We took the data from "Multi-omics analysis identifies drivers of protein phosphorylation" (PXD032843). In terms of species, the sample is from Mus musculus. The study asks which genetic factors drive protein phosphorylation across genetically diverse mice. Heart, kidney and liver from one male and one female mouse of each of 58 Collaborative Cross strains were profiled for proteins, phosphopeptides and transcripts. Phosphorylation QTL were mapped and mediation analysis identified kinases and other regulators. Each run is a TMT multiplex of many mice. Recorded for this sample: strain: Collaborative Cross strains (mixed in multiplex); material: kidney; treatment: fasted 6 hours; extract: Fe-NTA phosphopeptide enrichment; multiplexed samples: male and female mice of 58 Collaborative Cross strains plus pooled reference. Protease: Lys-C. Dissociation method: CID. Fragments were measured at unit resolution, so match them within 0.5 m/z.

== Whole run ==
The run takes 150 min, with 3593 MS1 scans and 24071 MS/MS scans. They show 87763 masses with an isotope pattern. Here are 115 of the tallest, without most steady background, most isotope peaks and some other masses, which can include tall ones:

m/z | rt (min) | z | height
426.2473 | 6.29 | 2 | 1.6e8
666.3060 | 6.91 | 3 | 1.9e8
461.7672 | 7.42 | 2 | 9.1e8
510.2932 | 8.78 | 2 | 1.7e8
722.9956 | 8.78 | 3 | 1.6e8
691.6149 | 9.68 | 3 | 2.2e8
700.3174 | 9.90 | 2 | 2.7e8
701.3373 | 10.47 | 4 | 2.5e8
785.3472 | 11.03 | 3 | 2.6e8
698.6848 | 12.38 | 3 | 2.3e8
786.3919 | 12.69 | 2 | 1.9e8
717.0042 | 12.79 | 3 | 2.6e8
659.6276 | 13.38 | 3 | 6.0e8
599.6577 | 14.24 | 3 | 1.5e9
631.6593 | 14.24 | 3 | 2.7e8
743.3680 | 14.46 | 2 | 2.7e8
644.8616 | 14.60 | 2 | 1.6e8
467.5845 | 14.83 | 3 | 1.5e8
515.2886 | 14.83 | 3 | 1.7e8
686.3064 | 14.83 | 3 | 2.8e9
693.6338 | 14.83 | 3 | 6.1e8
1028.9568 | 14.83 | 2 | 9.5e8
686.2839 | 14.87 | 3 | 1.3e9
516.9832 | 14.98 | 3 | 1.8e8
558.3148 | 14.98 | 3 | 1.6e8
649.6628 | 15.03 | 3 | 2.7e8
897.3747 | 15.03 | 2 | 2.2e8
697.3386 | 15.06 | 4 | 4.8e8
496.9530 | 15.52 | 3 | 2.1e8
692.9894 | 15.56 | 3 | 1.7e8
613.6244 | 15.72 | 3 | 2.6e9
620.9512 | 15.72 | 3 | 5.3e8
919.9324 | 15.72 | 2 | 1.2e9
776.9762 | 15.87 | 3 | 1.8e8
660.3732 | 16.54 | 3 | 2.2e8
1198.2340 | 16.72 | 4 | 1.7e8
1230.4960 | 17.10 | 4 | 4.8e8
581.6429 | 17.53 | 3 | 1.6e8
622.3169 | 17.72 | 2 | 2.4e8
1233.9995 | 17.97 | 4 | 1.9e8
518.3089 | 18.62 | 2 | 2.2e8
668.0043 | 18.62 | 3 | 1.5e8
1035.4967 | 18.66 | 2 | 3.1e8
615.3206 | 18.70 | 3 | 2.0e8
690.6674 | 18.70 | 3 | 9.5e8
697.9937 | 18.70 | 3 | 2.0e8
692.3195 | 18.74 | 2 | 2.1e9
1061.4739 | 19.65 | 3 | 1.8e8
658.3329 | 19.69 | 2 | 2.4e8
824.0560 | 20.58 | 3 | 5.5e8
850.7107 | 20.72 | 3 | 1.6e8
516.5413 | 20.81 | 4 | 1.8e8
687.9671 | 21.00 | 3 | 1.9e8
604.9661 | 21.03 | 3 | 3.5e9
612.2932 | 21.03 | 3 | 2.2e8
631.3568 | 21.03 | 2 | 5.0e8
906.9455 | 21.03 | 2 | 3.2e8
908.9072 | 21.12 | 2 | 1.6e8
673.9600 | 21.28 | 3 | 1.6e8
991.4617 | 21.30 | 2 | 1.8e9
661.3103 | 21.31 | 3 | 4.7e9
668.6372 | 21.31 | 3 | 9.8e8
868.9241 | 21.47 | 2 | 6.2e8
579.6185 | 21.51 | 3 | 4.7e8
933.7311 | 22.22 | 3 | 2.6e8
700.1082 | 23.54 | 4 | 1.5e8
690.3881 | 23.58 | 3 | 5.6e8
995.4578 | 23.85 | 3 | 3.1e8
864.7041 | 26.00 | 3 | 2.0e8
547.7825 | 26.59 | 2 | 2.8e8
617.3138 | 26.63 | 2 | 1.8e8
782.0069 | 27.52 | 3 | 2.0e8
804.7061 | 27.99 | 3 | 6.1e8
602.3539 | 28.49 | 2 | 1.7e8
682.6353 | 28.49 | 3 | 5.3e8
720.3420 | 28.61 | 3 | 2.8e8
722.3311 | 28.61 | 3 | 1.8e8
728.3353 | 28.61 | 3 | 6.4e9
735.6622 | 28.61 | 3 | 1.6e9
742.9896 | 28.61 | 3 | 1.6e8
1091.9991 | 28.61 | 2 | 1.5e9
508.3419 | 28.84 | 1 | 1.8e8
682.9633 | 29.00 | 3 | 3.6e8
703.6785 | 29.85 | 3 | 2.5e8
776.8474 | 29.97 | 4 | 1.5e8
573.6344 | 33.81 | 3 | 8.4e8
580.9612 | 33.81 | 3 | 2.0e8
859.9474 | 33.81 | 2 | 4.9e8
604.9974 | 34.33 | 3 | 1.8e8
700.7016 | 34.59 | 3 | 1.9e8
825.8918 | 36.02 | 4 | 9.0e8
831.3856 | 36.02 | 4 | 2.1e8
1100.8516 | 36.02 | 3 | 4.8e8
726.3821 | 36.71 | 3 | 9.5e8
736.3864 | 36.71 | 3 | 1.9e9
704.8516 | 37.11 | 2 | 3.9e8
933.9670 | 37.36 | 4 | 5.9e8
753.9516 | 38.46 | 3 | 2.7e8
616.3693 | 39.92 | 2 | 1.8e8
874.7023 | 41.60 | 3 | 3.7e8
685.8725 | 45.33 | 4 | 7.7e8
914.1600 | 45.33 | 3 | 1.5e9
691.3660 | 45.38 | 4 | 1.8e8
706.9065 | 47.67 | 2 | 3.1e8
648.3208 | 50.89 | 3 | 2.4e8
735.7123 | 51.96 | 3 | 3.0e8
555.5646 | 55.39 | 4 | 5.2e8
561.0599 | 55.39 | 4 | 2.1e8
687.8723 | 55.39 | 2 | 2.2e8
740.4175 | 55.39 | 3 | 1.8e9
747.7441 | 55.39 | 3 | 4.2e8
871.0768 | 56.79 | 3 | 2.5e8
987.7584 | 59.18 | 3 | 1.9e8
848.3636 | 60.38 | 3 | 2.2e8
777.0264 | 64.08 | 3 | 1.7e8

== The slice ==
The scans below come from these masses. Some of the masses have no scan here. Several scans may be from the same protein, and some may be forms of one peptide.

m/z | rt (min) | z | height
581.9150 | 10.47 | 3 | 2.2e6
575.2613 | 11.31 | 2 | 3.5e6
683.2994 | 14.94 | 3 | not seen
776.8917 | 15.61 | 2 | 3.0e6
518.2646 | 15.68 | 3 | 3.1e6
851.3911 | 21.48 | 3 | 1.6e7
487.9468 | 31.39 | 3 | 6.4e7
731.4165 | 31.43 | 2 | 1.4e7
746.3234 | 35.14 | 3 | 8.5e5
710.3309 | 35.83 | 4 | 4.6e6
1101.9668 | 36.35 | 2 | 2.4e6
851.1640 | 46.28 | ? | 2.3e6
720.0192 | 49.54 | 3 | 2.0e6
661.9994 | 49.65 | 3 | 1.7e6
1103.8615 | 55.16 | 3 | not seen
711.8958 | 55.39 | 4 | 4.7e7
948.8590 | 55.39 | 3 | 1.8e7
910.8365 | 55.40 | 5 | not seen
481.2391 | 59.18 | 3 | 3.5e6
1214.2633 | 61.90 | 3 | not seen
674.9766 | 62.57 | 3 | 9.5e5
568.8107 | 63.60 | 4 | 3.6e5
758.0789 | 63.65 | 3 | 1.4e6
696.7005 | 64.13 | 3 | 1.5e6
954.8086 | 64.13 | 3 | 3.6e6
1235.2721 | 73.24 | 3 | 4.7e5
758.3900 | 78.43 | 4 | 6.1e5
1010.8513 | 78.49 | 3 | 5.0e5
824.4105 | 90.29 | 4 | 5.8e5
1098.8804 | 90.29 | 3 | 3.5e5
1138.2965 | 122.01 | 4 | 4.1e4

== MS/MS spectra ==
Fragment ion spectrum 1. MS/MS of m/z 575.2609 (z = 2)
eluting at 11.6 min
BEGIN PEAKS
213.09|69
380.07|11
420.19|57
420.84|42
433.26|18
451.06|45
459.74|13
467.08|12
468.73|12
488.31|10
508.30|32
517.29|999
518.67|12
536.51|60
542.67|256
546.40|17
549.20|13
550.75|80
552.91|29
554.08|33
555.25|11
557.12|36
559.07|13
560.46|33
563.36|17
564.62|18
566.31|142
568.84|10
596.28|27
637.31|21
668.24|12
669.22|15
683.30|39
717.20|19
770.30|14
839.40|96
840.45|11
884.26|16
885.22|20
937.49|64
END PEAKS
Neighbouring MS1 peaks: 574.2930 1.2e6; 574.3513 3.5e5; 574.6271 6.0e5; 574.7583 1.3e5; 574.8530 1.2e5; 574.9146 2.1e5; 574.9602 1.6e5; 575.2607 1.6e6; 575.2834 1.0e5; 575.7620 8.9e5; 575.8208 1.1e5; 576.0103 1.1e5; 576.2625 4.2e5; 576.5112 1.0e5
Peptide: (tmtpro)-QYSSS(ph)PP
Posterior probability: 0.98
Could also be: none in contention
Fragment ions: y2 213.09, y3 380.07, y5 554.08, y5 iso1 555.25, prec-H2O^2 566.31, b2 596.28, b3 683.30, b5-H3PO4 839.40, b5-H3PO4 iso1 840.45, b5 937.49

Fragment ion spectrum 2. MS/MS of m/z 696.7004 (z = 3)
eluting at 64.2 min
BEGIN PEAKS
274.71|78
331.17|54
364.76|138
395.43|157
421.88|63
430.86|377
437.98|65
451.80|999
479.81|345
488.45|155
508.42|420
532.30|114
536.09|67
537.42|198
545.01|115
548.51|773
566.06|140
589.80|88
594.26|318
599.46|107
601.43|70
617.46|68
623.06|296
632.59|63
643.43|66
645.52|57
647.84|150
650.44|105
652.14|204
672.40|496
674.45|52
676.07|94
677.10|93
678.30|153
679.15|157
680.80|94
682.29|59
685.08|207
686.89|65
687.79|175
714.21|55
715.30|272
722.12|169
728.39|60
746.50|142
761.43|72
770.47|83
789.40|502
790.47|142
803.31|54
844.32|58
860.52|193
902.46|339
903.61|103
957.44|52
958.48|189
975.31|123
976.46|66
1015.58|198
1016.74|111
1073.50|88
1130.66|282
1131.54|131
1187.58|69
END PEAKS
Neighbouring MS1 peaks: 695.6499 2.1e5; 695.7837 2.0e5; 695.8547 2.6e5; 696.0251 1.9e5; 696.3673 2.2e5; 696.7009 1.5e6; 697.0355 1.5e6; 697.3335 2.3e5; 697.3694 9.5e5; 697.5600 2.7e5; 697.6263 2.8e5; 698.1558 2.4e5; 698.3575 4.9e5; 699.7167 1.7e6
Peptide: (ac)-M(ox)ESEFLYDLLQLPK(tmtpro)
Posterior probability: 0.99
Could also be: none in contention
Fragment ions: y2^2 274.71, y3^2 331.17, y4^2 395.43, y5^2 451.80, b7^2 479.81, y6^2 508.42, b8^2 537.42, y2 548.51, y7^2 566.06, y3-H2O 643.43, y8^2 647.84, b10^2 650.44, b5 682.29, b11^2 714.21, y4 789.40, y4 iso1 790.47, y5 902.46, y5 iso1 903.61, b7 958.48, y6 1015.58, y6 iso1 1016.74, b8 1073.50, y7 1130.66, y7 iso1 1131.54

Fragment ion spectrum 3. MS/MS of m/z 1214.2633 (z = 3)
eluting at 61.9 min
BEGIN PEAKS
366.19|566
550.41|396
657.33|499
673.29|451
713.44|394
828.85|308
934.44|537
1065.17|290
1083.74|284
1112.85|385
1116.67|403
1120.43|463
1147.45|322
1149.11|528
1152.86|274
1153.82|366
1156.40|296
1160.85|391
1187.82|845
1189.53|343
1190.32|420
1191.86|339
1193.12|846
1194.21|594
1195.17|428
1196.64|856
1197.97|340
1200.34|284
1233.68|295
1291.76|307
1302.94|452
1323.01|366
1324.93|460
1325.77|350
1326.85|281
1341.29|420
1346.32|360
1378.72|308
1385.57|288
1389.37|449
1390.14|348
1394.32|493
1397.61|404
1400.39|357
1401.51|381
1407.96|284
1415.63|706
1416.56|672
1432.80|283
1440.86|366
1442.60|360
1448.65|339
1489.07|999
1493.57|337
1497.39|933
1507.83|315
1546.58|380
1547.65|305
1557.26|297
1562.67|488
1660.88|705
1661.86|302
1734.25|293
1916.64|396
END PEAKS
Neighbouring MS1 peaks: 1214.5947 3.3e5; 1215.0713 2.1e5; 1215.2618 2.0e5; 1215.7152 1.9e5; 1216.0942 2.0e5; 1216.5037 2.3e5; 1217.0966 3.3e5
Peptide: (tmtpro)-DSHS(ph)PEGSTATYHLLGPQEEGEGVLDVK(tmtpro)
Posterior probability: 0.65
Could also be: (tmtpro)-DS(ph)HSPEGSTATYHLLGPQEEGEGVLDVK(tmtpro) - 0.25
The doubt is over which residue is modified.
Fragment ions (first sequence): y2 550.41, b13-H3PO4^2 828.85, y6 934.44, y8 1120.43, b19-H3PO4^2 1147.45, b19^2 1196.64, y22^2 1302.94, y10 1378.72, y24^2 1415.63, b25^2 1489.07, b26-H3PO4^2 1497.39, b26^2 or b27-H3PO4^2 1546.58, y13 1660.88, y13 iso1 1661.86

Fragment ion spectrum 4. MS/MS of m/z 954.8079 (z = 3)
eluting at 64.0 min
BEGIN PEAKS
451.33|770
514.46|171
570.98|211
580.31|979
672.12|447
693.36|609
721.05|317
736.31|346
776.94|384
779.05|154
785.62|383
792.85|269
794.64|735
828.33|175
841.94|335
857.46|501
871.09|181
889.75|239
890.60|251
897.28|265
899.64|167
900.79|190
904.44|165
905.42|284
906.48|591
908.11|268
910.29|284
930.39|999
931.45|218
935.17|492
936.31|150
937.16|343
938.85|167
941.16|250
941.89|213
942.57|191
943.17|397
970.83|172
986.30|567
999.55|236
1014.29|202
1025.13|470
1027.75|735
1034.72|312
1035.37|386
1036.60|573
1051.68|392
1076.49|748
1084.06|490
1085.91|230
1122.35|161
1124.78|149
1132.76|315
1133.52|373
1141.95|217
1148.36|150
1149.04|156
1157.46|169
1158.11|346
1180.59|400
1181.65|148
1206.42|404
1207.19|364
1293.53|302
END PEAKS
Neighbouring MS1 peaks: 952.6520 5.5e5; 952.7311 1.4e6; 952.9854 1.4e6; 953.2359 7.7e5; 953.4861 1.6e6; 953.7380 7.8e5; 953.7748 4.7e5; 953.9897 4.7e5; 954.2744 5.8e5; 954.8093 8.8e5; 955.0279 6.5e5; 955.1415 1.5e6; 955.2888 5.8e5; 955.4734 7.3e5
Peptide: (tmtpro)-IMGS(ph)QSHLSDEIEEQTLEK(tmtpro)
Posterior probability: 0.75
Could also be: (tmtpro)-IMGSQS(ph)HLSDEIEEQTLEK(tmtpro) - 0.20
The doubt is over which residue is modified.
Fragment ions (first sequence): y1 451.33, b7-H3PO4^2 514.46, b8-H3PO4^2 570.98, y2 580.31, b10-H3PO4^2 672.12, y3 693.36, b10^2 721.05, b11-H3PO4^2 736.31, b11^2 785.62, b12-H3PO4^2 792.85, y4 794.64, b12^2 841.94, b13-H3PO4^2 857.46, b6-H3PO4 890.60, y5-H2O 904.44, y5-NH3 905.42, b13^2 906.48, b14^2 970.83, b15-H3PO4^2 986.30, b15^2 1035.37, y6 1051.68, b16^2 1085.91, b17^2 1141.95, y17^2 or b18-H3PO4^2 1157.46, y7 1180.59, y7 iso1 1181.65, b18^2 1206.42, y8 1293.53

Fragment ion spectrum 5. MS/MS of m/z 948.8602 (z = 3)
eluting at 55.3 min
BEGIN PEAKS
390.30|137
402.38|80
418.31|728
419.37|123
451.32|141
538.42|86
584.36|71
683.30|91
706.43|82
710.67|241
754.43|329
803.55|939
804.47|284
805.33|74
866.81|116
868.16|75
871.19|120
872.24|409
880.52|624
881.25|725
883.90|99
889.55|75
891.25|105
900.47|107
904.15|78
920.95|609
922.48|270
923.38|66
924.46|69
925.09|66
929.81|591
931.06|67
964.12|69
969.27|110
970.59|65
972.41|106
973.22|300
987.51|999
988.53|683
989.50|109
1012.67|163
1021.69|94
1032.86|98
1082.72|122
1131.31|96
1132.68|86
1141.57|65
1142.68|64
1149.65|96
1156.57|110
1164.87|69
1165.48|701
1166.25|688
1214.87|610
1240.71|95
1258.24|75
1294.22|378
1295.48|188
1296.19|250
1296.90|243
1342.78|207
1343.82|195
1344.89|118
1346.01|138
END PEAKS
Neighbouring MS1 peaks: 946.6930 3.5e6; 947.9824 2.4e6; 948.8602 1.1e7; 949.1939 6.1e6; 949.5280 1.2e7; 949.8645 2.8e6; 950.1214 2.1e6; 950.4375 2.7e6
Peptide: (tmtpro)-LPS(ph)VEEAEVSK(tmtpro)PSPPASK(tmtpro)
Posterior probability: 0.98
Could also be: none in contention
Fragment ions: a1 390.30, y5^2 402.38, b1 418.31, b1 iso1 419.37, y1 451.32, y2 538.42, b3-H3PO4 584.36, y4 706.43, y8^2 710.67, y9^2 754.43, y5 or y10^2 803.55, y11^2 868.16, b11-H3PO4^2 880.52, b11^2 929.81, b12-H2O^2 969.27, y7-NH3 970.59, b13-H3PO4^2 972.41, y7 987.51, y7 iso1 988.53, b13-H2O^2 or b7-H3PO4 1012.67, y14^2 1032.86, b8-H3PO4 1141.57, y16-H2O^2 1156.57, y16^2 or y17-H3PO4^2 1165.48, b9-H3PO4 1240.71

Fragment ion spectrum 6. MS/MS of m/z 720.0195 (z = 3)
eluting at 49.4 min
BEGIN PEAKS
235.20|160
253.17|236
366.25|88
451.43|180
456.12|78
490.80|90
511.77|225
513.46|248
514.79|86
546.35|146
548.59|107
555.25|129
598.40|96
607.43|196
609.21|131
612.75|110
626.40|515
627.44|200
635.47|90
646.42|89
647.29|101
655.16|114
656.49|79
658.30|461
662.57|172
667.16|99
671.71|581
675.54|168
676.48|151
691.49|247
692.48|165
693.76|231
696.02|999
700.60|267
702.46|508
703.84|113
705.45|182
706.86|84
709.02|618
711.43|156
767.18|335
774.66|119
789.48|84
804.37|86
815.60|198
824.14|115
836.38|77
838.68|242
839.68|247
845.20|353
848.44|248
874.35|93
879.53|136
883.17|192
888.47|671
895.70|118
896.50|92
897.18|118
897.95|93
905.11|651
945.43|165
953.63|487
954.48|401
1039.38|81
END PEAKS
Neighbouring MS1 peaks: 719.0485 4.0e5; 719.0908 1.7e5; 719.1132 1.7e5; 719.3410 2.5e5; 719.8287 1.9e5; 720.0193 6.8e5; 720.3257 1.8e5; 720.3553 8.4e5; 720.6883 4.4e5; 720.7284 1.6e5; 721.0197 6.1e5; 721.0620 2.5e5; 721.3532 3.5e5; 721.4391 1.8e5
Peptide: (tmtpro)-AHLPLGQSNS(ph)C(cam)GSVLPH
Posterior probability: 0.70
Could also be: (tmtpro)-AHLPLGQSNSC(cam)GS(ph)VLPH - 0.20; (tmtpro)-AHLPLGQS(ph)NSC(cam)GSVLPH - 0.05
The doubt is over which residue is modified.
Fragment ions (first sequence): y2-H2O 235.20, y2 253.17, y3 366.25, b2 513.46, b8^2 555.25, a3 598.40, y6 609.21, b3 626.40, b3 iso1 627.44, b10-H3PO4^2 646.42, b4-H2O 705.45, y14^2 767.18, b5 836.38, b14^2 897.18, b15^2 953.63

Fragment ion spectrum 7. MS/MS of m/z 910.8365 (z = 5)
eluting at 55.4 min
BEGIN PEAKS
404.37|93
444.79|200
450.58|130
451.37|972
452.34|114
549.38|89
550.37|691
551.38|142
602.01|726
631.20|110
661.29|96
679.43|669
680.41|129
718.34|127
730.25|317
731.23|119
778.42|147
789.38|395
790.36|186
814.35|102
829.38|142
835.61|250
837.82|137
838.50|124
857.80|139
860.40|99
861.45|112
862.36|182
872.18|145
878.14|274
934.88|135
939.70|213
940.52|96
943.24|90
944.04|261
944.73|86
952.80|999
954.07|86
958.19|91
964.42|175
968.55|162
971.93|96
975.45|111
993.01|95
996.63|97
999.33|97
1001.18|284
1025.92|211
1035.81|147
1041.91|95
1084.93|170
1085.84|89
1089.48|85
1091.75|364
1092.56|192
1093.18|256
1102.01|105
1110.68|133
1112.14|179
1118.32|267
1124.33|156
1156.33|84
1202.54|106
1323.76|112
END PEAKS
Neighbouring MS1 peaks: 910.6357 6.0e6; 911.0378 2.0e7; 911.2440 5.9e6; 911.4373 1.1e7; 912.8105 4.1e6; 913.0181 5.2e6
Peptide: (tmtpro)-VQGEAVSNIQENTQTPTVQEESEEEEVDET(ph)GVEVK(tmtpro) via the M+1 peak
Posterior probability: 0.45
Could also be: (tmtpro)-VQGEAVSNIQENTQT(ph)PTVQEESEEEEVDETGVEVK(tmtpro) via the M+1 peak - 0.15; (tmtpro)-VQGEAVSNIQENTQTPTVQEES(ph)EEEEVDETGVEVK(tmtpro) via the M+1 peak - 0.15; (tmtpro)-VQGEAVSNIQENTQTPT(ph)VQEESEEEEVDETGVEVK(tmtpro) via the M+1 peak - 0.10
The doubt is over which residue is modified.
Fragment ions (first sequence): b1 404.37, y1 451.37, y1 iso1 452.34, y2 550.37, y2 iso1 551.38, b9^2 602.01, y3 679.43, y3 iso1 680.41, b4 718.34, y4 778.42, b5 789.38, b5 iso1 790.36, y5 835.61, b15^2 952.80, b7 975.45, b8 1089.48, b19-H2O^2 1156.33, b9 1202.54, y20^2 1323.76

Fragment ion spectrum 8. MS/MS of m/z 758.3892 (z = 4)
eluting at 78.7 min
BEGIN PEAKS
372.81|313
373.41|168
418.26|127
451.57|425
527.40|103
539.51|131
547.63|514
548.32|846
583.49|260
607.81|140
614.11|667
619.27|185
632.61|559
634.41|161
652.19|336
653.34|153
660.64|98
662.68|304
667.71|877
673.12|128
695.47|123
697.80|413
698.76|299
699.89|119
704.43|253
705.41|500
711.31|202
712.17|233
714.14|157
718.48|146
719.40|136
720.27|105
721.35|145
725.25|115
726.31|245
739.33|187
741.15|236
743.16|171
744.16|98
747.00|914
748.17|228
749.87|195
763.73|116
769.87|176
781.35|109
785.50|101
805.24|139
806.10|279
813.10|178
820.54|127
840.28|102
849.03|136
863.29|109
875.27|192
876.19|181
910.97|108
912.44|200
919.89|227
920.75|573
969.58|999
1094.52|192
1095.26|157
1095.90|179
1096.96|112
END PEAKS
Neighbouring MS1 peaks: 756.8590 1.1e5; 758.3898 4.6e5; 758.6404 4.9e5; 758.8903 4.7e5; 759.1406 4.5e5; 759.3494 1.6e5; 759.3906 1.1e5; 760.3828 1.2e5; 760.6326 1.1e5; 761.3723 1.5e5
Peptide: (tmtpro)-ISFPANC(cam)PDTMASAPIAAS(ph)PPVK(tmtpro)
Posterior probability: 0.98
Could also be: none in contention
Fragment ions: y4^2 372.81, b1 418.26, y1 451.57, y7^2 527.40, y9^2 632.61, b3-H2O 634.41, b3 652.19, b3 iso1 653.34, y11-H3PO4^2 662.68, y11^2 711.31, y12^2 747.00, b11^2 769.87, b5 820.54, b13^2 849.03, y14^2 863.29, y15^2 920.75, b7 1094.52, b19-H3PO4^2 1095.26

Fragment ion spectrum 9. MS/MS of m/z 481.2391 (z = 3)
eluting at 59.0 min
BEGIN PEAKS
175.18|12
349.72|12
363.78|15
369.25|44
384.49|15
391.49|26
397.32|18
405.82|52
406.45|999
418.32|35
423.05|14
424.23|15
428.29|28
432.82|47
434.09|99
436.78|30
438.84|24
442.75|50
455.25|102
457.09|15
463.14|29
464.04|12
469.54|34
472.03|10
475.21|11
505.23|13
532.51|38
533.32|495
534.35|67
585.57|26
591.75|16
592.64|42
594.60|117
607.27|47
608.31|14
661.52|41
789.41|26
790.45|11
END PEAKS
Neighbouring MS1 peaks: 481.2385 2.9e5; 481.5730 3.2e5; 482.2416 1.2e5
Peptide: not identified

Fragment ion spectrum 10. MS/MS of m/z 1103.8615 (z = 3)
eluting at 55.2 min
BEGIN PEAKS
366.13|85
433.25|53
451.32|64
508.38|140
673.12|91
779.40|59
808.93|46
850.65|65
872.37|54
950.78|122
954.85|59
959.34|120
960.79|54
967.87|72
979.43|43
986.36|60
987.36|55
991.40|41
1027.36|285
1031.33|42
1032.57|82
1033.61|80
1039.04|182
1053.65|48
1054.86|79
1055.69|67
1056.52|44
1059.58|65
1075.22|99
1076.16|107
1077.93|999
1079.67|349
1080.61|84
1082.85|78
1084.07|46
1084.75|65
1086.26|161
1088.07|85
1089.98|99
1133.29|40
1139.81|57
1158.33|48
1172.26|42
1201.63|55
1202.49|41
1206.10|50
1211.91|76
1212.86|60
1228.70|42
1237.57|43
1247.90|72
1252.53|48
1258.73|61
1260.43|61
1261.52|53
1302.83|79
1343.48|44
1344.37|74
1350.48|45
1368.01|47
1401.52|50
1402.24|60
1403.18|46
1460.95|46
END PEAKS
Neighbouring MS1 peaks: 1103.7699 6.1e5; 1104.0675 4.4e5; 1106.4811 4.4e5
Peptide: (tmtpro)-QPANMILETGQESETTS(ph)EEAGDVGK(tmtpro)
Posterior probability: 0.35
Could also be: (tmtpro)-QPANMILETGQES(ph)ETTSEEAGDVGK(tmtpro) - 0.20; (tmtpro)-QPANMILETGQESETT(ph)SEEAGDVGK(tmtpro) - 0.15; (tmtpro)-QPANMILETGQESET(ph)TSEEAGDVGK(tmtpro) - 0.15
The doubt is over which residue is modified.
Fragment ions (first sequence): y1 451.32, y2 508.38, y5 779.40, b12^2 808.93, y6 850.65, b6 or b15-NH3^2 959.34, y7 979.43, b8 1201.63, b8 iso1 1202.49, b9 1302.83

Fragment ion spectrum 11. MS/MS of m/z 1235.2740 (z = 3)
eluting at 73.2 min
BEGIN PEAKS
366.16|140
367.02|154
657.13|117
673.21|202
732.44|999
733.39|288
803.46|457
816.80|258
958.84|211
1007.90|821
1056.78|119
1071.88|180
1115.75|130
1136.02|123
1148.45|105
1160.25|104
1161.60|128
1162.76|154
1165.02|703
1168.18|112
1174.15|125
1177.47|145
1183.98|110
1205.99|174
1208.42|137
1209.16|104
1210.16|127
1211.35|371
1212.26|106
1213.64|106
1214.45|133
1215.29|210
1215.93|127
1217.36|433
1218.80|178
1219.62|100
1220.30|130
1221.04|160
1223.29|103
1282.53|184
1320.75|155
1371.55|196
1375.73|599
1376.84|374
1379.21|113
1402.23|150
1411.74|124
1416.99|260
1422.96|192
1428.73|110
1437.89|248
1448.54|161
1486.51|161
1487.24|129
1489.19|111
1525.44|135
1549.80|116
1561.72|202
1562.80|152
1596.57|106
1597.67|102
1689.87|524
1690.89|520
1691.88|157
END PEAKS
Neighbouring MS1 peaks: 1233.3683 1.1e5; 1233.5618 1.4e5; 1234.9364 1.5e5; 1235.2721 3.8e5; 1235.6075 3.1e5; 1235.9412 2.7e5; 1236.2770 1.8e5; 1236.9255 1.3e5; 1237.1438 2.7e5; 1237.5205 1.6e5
Peptide: (tmtpro)-LIDLEDSADVGEQPGEVGYSGS(ph)PAEAPPSK(tmtpro) via the M+1 peak
Posterior probability: 0.80
Could also be: none in contention
Fragment ions: y4^2 367.02, y4 732.44, y4 iso1 733.39, y5 803.46, y17^2 1007.90, y18^2 1071.88, y20-H3PO4^2 1115.75, y19^2 1136.02, b8 1161.60, y20^2 1165.02, y21^2 1214.45, b21^2 1218.80, b10 1375.73, b10 iso1 1376.84, y11 1411.74, b26^2 1486.51, b12 1561.72, b12 iso1 1562.80, b13 1689.87, b13 iso1 1690.89

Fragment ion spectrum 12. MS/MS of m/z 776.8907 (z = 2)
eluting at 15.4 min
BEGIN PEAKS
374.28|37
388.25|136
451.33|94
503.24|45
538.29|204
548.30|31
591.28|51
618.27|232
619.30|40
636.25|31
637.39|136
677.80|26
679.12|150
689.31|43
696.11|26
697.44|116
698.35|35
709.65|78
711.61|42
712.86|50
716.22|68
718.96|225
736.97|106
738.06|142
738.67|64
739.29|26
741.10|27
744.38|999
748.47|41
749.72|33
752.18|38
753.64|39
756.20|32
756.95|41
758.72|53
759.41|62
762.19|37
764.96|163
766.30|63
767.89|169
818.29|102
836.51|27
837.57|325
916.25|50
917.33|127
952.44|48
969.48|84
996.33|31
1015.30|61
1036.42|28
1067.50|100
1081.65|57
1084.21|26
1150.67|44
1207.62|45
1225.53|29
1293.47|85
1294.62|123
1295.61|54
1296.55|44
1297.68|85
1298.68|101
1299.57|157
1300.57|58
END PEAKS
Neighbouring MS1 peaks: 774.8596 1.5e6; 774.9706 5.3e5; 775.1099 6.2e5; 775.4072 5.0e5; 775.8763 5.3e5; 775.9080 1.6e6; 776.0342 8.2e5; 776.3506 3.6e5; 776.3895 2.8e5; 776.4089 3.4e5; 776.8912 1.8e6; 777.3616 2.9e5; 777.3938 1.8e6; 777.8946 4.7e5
Peptide: (tmtpro)-S(ph)EDAEVSK(tmtpro)
Posterior probability: 0.99
Could also be: none in contention
Fragment ions: y1 451.33, b2-H3PO4 503.24, y2 538.29, b3-H3PO4 618.27, y3 637.39, b4-H3PO4 689.31, b3 716.22, y4-H2O 748.47, prec-H2O^2 767.89, b5-H3PO4 818.29, y5 837.57, b5 916.25, b6-H3PO4 917.33, y6 952.44, b6 1015.30, y7 1081.65

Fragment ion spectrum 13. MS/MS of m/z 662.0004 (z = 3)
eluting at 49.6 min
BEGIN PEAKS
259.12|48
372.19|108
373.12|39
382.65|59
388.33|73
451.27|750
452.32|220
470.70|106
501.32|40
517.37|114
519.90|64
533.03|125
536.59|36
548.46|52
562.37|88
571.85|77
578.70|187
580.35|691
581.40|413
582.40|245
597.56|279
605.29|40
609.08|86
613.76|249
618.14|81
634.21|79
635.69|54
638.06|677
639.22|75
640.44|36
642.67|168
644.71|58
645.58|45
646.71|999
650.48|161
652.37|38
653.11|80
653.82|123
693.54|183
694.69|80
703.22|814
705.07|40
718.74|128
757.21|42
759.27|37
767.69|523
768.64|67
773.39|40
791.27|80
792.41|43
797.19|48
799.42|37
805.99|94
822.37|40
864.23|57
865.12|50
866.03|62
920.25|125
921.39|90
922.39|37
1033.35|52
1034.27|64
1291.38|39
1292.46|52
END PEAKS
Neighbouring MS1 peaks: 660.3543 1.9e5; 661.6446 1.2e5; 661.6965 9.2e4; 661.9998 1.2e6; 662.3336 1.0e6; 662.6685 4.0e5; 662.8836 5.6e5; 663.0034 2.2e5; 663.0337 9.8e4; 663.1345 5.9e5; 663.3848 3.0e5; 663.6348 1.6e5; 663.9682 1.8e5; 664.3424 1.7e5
Peptide: (tmtpro)-S(ph)M(ox)TAELEELEK(tmtpro)
Posterior probability: 0.60
Could also be: (tmtpro)-SM(ox)T(ph)AELEELEK(tmtpro) - 0.40
The doubt is over which residue is modified.
Fragment ions (first sequence): y1 451.27, y1 iso1 452.32, b6^2 517.37, y6^2 or b7-H3PO4^2 533.03, y2-H2O 562.37, y2 580.35, y7^2 or b8-H3PO4^2 597.56, b8^2 646.71, b9-H3PO4^2 653.82, y3 693.54, y3 iso1 694.69, b9^2 703.22, b10-H3PO4^2 718.74, y10^2 757.21, b10^2 767.69, b4-H2O 773.39, b4 791.27, b4 iso1 792.41, b5 920.25, b5 iso1 921.39, b6 1033.35, b8 1291.38

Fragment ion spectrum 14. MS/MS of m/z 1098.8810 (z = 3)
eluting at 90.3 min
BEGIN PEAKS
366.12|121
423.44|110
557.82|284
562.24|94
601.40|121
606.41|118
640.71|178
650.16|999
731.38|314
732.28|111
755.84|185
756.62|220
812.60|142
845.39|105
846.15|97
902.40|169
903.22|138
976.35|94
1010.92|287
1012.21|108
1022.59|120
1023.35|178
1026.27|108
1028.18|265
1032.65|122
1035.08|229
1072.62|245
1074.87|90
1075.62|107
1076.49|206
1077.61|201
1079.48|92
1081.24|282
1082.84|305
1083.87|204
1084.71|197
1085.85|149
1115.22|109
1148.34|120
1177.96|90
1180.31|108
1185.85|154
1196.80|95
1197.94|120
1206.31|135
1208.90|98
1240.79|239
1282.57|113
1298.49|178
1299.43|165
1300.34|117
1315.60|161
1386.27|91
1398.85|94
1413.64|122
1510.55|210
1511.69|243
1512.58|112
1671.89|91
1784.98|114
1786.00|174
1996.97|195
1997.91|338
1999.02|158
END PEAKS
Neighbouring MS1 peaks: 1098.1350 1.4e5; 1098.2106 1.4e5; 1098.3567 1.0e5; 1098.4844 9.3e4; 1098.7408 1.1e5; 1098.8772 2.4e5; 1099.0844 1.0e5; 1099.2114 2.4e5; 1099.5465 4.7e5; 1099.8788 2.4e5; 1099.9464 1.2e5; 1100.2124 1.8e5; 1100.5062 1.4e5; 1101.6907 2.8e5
Peptide: (tmtpro)-VAQQPLSLVGC(cam)DVLPDPSPDHLY(ph)SFR
Posterior probability: 0.85
Could also be: (tmtpro)-VAQQPLSLVGC(cam)DVLPDPSPDHLYS(ph)FR - 0.10
The doubt is over which residue is modified.
Fragment ions (first sequence): y8^2 557.82, y9^2 601.40, y10^2 650.16, b4 731.38, b4 iso1 732.28, y12^2 755.84, y19^3 756.62, y13^2 812.60, y6 902.40, y17^2 1028.18, y20^2 1177.96, b9 1240.79, y22^2 1282.57, y10 1298.49, y10 iso1 1299.43, y11 1413.64, y12 1510.55, y12 iso1 1511.69, b13 1671.89, b14 1784.98, b16 1996.97, y16 1997.91, y16 iso1 1999.02

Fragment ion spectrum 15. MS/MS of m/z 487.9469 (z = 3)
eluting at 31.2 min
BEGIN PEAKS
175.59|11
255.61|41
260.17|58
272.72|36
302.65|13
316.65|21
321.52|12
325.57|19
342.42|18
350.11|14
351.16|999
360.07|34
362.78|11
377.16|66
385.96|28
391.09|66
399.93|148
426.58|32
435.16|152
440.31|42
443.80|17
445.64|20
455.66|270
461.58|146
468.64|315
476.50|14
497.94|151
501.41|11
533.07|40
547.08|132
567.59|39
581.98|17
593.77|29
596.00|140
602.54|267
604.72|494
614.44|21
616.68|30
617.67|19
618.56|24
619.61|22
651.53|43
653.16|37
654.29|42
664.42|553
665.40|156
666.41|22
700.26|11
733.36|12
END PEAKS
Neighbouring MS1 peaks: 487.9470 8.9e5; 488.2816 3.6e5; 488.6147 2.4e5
Peptide: (tmtpro)-RGPRT(ph)PPLAI
Posterior probability: 0.95
Could also be: none in contention
Fragment ions: prec-H3PO4^3 455.66

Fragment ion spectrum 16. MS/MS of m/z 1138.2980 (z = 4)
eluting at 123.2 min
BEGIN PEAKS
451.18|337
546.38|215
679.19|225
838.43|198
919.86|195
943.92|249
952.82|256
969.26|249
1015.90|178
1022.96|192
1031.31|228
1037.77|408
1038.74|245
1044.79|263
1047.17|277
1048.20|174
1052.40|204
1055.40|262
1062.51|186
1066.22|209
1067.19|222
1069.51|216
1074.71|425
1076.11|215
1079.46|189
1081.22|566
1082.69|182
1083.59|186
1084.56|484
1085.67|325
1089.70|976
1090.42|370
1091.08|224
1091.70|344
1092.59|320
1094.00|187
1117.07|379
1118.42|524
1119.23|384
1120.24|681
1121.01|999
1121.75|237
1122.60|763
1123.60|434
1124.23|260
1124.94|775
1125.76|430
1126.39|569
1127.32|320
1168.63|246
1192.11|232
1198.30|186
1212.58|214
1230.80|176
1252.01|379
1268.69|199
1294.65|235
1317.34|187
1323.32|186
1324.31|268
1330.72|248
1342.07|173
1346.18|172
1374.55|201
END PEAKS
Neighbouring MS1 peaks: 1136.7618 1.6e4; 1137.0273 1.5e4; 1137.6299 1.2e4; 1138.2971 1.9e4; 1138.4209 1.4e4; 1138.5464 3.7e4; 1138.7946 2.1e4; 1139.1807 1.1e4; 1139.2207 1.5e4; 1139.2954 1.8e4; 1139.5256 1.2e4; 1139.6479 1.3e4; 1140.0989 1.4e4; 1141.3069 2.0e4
Peptide: (tmtpro)-VQGEAVSNIQENTQT(ph)PTVQEESEEEEVDETGVEVK(tmtpro) via the M+1 peak
Posterior probability: 0.25
Could also be: (tmtpro)-VQGEAVSNIQENTQTPTVQEES(ph)EEEEVDETGVEVK(tmtpro) via the M+1 peak - 0.10; (tmtpro)-VQGEAVSNIQENTQTPTVQEESEEEEVDET(ph)GVEVK(tmtpro) via the M+1 peak - 0.10; (tmtpro)-VQGEAVSNIQENT(ph)QTPTVQEESEEEEVDETGVEVK(tmtpro) via the M+1 peak - 0.05
The doubt is over which residue is modified.
Fragment ions (first sequence): y1 451.18, y3 679.19, b17-H2O^2 1082.69, b8 1089.70, b17^2 1091.70, b10 1330.72, y21^2 1374.55

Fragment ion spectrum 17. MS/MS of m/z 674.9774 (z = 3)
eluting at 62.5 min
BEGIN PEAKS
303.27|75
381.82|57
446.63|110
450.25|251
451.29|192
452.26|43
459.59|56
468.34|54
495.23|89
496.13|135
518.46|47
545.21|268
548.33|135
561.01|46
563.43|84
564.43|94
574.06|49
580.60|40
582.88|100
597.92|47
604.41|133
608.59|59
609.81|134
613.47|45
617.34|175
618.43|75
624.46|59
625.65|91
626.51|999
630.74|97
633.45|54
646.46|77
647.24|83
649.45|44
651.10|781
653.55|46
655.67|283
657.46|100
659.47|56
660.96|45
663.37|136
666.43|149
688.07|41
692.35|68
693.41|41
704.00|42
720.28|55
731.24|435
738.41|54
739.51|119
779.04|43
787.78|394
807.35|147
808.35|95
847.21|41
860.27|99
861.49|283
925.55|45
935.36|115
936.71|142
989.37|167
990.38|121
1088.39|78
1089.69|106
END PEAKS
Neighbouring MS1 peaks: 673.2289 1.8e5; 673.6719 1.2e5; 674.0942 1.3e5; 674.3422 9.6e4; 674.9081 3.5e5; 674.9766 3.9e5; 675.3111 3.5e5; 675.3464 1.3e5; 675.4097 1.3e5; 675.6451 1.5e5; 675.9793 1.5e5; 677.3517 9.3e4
Peptide: (tmtpro)-S(ph)QMEEVQDELFQR
Posterior probability: 0.99
Could also be: none in contention
Fragment ions: y2 303.27, y3 450.25, y7^2 468.34, b6^2 or y4-H2O 545.21, y4 563.43, b8-H3PO4^2 617.34, y10^2 647.24, b8-H2O^2 657.46, b8^2 666.43, y5 692.35, b3 731.24, b10-H3PO4^2 738.41, b10^2 787.78, y6 807.35, y6 iso1 808.35, b4 860.27, y7 935.36, b5 989.37, b5 iso1 990.38, b6 1088.39

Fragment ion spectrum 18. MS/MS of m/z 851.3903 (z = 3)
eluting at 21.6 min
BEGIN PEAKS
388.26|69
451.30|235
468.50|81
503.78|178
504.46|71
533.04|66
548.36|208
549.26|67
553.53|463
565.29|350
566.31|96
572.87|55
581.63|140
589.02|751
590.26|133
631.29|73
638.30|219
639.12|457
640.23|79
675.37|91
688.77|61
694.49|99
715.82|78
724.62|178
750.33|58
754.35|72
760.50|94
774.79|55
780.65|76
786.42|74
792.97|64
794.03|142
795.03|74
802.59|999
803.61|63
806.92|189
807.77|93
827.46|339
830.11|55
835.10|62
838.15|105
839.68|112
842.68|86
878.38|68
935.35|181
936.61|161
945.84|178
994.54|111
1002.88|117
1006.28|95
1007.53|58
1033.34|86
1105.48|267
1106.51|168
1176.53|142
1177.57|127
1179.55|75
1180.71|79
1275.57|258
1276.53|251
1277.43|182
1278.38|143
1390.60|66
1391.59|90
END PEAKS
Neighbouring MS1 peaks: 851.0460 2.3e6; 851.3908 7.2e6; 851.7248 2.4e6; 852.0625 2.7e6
Peptide: (tmtpro)-EEGEQEVAVDEGS(ph)DENK(tmtpro)
Posterior probability: 0.99
Could also be: none in contention
Fragment ions: y1 451.30, b6^2 503.78, y2-NH3 548.36, y2-NH3 iso1 549.26, y2 565.29, y2 iso1 566.31, y7^2 581.63, b8^2 589.02, b9^2 638.30, y8^2 639.12, y10-H3PO4^2 675.37, y9^2 688.77, y3 694.49, y10^2 or y11-H3PO4^2 724.62, b11^2 760.50, y12^2 838.15, y5-H3PO4 878.38, y6-H3PO4 935.35, b15-H3PO4^2 945.84, b15^2 994.54, b16-H3PO4^2 1002.88, b6 1006.28, y6 1033.34, b7 1105.48, b7 iso1 1106.51, b8 1176.53, b8 iso1 1177.57, y8-H3PO4 1179.55, b9 1275.57, b9 iso1 1276.53, b10 1390.60

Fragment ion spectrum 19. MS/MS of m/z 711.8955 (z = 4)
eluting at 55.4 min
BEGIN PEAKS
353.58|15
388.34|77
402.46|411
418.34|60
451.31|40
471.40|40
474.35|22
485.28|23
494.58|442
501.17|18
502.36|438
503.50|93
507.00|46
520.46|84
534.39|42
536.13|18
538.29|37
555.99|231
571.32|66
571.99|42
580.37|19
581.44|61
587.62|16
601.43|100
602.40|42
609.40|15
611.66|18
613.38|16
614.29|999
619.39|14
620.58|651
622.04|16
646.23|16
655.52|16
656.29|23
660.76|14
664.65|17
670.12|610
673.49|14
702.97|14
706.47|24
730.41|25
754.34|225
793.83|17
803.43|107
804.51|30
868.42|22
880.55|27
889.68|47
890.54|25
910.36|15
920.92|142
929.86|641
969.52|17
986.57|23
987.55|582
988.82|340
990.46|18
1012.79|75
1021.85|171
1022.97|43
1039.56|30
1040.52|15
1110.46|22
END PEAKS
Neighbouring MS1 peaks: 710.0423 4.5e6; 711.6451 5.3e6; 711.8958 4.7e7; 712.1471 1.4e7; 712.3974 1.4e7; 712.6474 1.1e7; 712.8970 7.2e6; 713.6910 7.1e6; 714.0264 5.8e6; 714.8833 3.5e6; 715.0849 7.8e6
Same neutral mass as scan 5, in a different charge state and at about the same time. Shared peaks include that scan's b1, b11^2, y1, y2, y4, y5^2, y7 and y9^2.
Peptide: (tmtpro)-LPS(ph)VEEAEVSK(tmtpro)PSPPASK(tmtpro)
Posterior probability: 0.99
Could also be: none in contention
Fragment ions: y5^2 402.46, b1 418.34, y1 451.31, y7^2 494.58, b6^2 or y2-H2O 520.46, y2 538.29, b7^2 555.99, b9^2 670.12, y4 706.47, y9^2 754.34, y5 803.43, y5 iso1 804.51, b11-H3PO4^2 880.55, b11-NH3^2 or b11-H2O^2 920.92, b11^2 929.86, y7 987.55, b13^2 1021.85, b6 1039.56, b6 iso1 1040.52, b7 1110.46

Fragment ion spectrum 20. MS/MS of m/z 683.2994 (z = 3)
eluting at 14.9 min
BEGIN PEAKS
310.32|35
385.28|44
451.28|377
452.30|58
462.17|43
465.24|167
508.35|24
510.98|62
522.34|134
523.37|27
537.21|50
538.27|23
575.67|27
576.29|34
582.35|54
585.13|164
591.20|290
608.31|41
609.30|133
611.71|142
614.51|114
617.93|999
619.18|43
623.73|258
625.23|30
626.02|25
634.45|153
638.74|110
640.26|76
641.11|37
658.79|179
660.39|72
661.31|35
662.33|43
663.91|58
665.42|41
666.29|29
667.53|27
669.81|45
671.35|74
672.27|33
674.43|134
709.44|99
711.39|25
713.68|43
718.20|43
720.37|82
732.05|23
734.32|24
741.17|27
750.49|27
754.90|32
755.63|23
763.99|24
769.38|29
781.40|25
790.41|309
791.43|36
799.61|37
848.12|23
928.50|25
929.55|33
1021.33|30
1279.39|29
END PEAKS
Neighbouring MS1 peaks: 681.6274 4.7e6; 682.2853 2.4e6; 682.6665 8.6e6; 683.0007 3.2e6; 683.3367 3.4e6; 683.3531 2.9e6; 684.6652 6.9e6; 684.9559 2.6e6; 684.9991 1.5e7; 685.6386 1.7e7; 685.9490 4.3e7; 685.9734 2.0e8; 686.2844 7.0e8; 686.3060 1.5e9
Peptide: (tmtpro)-TMSS(ph)DDEEC(cam)SAK(tmtpro)
Posterior probability: 0.65
Could also be: (tmtpro)-TMS(ph)SDDEEC(cam)SAK(tmtpro) - 0.30
The doubt is over which residue is modified.
Fragment ions (first sequence): y1 451.28, y1 iso1 452.30, b6-H3PO4^2 462.17, y2 522.34, y2 iso1 523.37, b2 537.21, b2 iso1 538.27, b7^2 575.67, b8-H3PO4^2 or y3-H2O 591.20, y3 609.30, b8^2 640.26, y9-H3PO4^2 663.91, b9-H3PO4^2 671.35, b9^2 720.37, b11-H3PO4^2 750.49, y4 769.38, b11-H2O^2 790.41, b6 1021.33, b8 1279.39

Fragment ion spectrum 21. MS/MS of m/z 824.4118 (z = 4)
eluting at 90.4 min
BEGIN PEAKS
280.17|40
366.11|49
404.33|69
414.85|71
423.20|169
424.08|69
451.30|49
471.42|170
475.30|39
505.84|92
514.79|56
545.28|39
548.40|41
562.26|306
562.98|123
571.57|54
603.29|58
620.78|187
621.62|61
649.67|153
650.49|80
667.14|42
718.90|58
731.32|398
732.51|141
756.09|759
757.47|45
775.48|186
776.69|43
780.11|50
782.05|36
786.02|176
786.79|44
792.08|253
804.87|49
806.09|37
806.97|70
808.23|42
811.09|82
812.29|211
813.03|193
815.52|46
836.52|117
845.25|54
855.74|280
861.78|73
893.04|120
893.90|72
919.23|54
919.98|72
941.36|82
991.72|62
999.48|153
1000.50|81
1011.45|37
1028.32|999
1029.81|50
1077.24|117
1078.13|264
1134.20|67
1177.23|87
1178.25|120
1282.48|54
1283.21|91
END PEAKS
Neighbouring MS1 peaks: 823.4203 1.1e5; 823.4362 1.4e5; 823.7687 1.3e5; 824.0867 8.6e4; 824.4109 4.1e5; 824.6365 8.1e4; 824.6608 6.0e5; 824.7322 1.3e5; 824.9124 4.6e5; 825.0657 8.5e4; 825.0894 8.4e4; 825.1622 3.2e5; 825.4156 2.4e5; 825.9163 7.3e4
Same neutral mass as scan 14, in a different charge state and at about the same time. A modification may sit on another residue here, which would move the fragments between the two sites. Recurring here: that scan's b4, y12^2, y13^2 and y17^2.
Peptide: (tmtpro)-VAQQPLSLVGC(cam)DVLPDPSPDHLYS(ph)FR
Posterior probability: 0.60
Could also be: (tmtpro)-VAQQPLSLVGC(cam)DVLPDPSPDHLY(ph)SFR - 0.25; (tmtpro)-VAQQPLSLVGC(cam)DVLPDPS(ph)PDHLYSFR - 0.15
The doubt is over which residue is modified.
Fragment ions (first sequence): b1 404.33, b2 475.30, b3 603.29, b10^2 or y10^2 649.67, b4 731.32, b4 iso1 732.51, y12^2 756.09, y13^2 812.29, b13^2 836.52, y22^3 855.74, b14^2 893.04, y17^2 1028.32, y18^2 1077.24, y19^2 1134.20

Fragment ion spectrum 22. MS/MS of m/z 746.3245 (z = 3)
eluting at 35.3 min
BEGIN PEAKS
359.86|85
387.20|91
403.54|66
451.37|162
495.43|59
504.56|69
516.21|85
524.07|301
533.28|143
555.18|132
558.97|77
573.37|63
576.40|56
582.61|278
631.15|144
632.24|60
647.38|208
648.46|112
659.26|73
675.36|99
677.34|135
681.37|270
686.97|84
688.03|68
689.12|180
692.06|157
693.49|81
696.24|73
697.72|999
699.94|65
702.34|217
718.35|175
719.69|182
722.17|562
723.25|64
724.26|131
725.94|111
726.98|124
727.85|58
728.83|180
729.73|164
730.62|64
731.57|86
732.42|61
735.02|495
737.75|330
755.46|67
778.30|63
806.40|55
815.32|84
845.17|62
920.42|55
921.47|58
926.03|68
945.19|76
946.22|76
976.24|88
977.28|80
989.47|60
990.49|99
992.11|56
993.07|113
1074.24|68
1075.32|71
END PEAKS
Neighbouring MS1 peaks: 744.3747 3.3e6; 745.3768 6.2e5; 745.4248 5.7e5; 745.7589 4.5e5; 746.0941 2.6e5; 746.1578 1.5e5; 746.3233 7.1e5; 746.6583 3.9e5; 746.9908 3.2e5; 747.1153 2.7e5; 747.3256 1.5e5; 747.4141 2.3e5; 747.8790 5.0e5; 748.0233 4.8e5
Peptide: (tmtpro)-ISAAASDSGVES(ph)FDEGSSH
Posterior probability: 0.65
Could also be: (tmtpro)-ISAAASDS(ph)GVESFDEGSSH - 0.20
The doubt is over which residue is modified.
Fragment ions (first sequence): y4 387.20, y5 516.21, b9-H2O^2 524.07, b3 576.40, b10^2 582.61, y6 631.15, y6 iso1 632.24, b4 647.38, b4 iso1 648.46, y12^2 659.26, b12-H3PO4^2 681.37, b5 718.35, y7 778.30, b7 920.42, b15^2 926.03, y8 945.19, y9-H3PO4 976.24, y9 1074.24, y10-H3PO4 1075.32

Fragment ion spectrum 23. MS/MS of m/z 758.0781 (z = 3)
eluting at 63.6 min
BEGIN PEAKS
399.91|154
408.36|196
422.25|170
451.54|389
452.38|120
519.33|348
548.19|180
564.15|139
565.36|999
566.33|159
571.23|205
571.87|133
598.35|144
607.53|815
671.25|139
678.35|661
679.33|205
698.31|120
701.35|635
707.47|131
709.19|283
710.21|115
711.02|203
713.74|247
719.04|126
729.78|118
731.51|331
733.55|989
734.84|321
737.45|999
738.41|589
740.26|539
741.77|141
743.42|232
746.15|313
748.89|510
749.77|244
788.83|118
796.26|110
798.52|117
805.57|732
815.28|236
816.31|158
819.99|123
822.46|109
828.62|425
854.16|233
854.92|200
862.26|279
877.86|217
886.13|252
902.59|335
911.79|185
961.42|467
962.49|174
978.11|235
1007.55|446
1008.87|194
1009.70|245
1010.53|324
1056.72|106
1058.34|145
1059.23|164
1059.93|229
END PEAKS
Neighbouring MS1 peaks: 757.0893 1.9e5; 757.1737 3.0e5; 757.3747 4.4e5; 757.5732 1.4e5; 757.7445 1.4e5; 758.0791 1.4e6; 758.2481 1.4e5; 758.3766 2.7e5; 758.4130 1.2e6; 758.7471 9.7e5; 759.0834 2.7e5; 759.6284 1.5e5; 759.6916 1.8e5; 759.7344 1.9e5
Peptide: (tmtpro)-VDLS(ph)PYPTISHINK(tmtpro)
Posterior probability: 0.99
Could also be: none in contention
Fragment ions: y4^2 408.36, b2 519.33, y2 565.36, y2 iso1 566.33, y8^2 607.53, y3 678.35, y3 iso1 679.33, b4-H3PO4 701.35, y10^2 737.45, b11-H3PO4^2 748.89, b5-H3PO4 or y4-NH3 798.52, b12-H3PO4^2 805.57, y12-H3PO4^2 828.62, y13-H3PO4^2 886.13, y5 902.59

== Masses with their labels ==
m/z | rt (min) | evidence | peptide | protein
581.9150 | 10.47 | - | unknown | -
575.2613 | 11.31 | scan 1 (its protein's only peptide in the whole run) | (tmtpro)-QYSSS(ph)PP | Rufy3 (rests on one peptide)
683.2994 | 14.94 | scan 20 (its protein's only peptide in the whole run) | (tmtpro)-TMSS(ph)DDEEC(cam)SAK(tmtpro) (site uncertain) | Ints10 (rests on one peptide)
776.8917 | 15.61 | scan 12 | (tmtpro)-S(ph)EDAEVSK(tmtpro) | Hmgn5
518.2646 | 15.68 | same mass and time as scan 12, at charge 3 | (tmtpro)-S(ph)EDAEVSK(tmtpro) | Hmgn5
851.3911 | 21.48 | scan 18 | (tmtpro)-EEGEQEVAVDEGS(ph)DENK(tmtpro) | Hmgn5
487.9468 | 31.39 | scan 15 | (tmtpro)-RGPRT(ph)PPLAI | Zc3h13
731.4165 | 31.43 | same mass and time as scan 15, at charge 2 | (tmtpro)-RGPRT(ph)PPLAI | Zc3h13
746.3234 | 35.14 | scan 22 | (tmtpro)-ISAAASDSGVES(ph)FDEGSSH (site uncertain) | Eps8
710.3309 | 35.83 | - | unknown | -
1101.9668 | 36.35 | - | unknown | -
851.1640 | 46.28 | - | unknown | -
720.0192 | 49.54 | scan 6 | (tmtpro)-AHLPLGQSNS(ph)C(cam)GSVLPH (site uncertain) | Phldb2
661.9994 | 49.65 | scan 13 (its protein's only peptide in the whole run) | (tmtpro)-S(ph)M(ox)TAELEELEK(tmtpro) (site uncertain) | a variant or close relative of Shank3 (rests on one peptide)
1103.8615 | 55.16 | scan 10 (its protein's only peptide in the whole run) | (tmtpro)-QPANMILETGQESETTS(ph)EEAGDVGK(tmtpro) (site uncertain) | Mia3 (rests on one peptide)
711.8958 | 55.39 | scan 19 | (tmtpro)-LPS(ph)VEEAEVSK(tmtpro)PSPPASK(tmtpro) | Lad1
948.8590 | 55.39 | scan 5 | (tmtpro)-LPS(ph)VEEAEVSK(tmtpro)PSPPASK(tmtpro) | Lad1
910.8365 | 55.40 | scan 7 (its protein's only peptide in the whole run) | (tmtpro)-VQGEAVSNIQENTQTPTVQEESEEEEVDET(ph)GVEVK(tmtpro) via the M+1 peak (site uncertain) | Naca (rests on one peptide)
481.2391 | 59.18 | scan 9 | unknown | -
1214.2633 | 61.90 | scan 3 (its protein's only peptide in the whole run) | (tmtpro)-DSHS(ph)PEGSTATYHLLGPQEEGEGVLDVK(tmtpro) (site uncertain) | Pex14 (rests on one peptide)
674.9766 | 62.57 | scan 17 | (tmtpro)-S(ph)QMEEVQDELFQR | Eps8
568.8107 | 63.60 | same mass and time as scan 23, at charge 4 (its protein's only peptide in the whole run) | (tmtpro)-VDLS(ph)PYPTISHINK(tmtpro) | Gstz1 (rests on one peptide)
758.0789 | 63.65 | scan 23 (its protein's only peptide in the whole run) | (tmtpro)-VDLS(ph)PYPTISHINK(tmtpro) | Gstz1 (rests on one peptide)
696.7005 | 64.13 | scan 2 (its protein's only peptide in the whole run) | (ac)-M(ox)ESEFLYDLLQLPK(tmtpro) | Parvg (rests on one peptide)
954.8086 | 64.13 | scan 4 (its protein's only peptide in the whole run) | (tmtpro)-IMGS(ph)QSHLSDEIEEQTLEK(tmtpro) (site uncertain) | Atp6v1g3 (rests on one peptide)
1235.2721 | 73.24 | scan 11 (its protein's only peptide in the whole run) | (tmtpro)-LIDLEDSADVGEQPGEVGYSGS(ph)PAEAPPSK(tmtpro) via the M+1 peak (uncertain) | Reps1, if the peptide is right (rests on one peptide)
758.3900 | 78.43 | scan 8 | (tmtpro)-ISFPANC(cam)PDTMASAPIAAS(ph)PPVK(tmtpro) | Afap1l2
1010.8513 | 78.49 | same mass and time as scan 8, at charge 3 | (tmtpro)-ISFPANC(cam)PDTMASAPIAAS(ph)PPVK(tmtpro) | Afap1l2
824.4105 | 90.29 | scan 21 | (tmtpro)-VAQQPLSLVGC(cam)DVLPDPSPDHLYS(ph)FR (site uncertain) | Afap1l2
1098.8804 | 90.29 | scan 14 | (tmtpro)-VAQQPLSLVGC(cam)DVLPDPSPDHLY(ph)SFR (site uncertain) | Afap1l2
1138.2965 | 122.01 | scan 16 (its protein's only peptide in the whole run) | (tmtpro)-VQGEAVSNIQENTQT(ph)PTVQEESEEEEVDETGVEVK(tmtpro) via the M+1 peak (only a guess) | Naca, if the peptide is right (rests on one peptide)

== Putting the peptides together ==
- Scans 8, 14 and 21: 2 peptides of Actin filament-associated protein 1-like 2 (Afap1l2, Q5DTU0). These scans cover residues 391-416 and 627-649 of its 825 residues.
- Scans 12 and 18: 2 peptides of High mobility group nucleosome-binding domain-containing protein 5 (Hmgn5, Q9JL35). These scans cover residues 167-174 and 364-380 of its 406 residues.
- Scans 17 and 22: 2 peptides of Epidermal growth factor receptor kinase substrate 8 (Eps8, Q08509). These scans cover residues 684-696 and 803-821 of its 821 residues.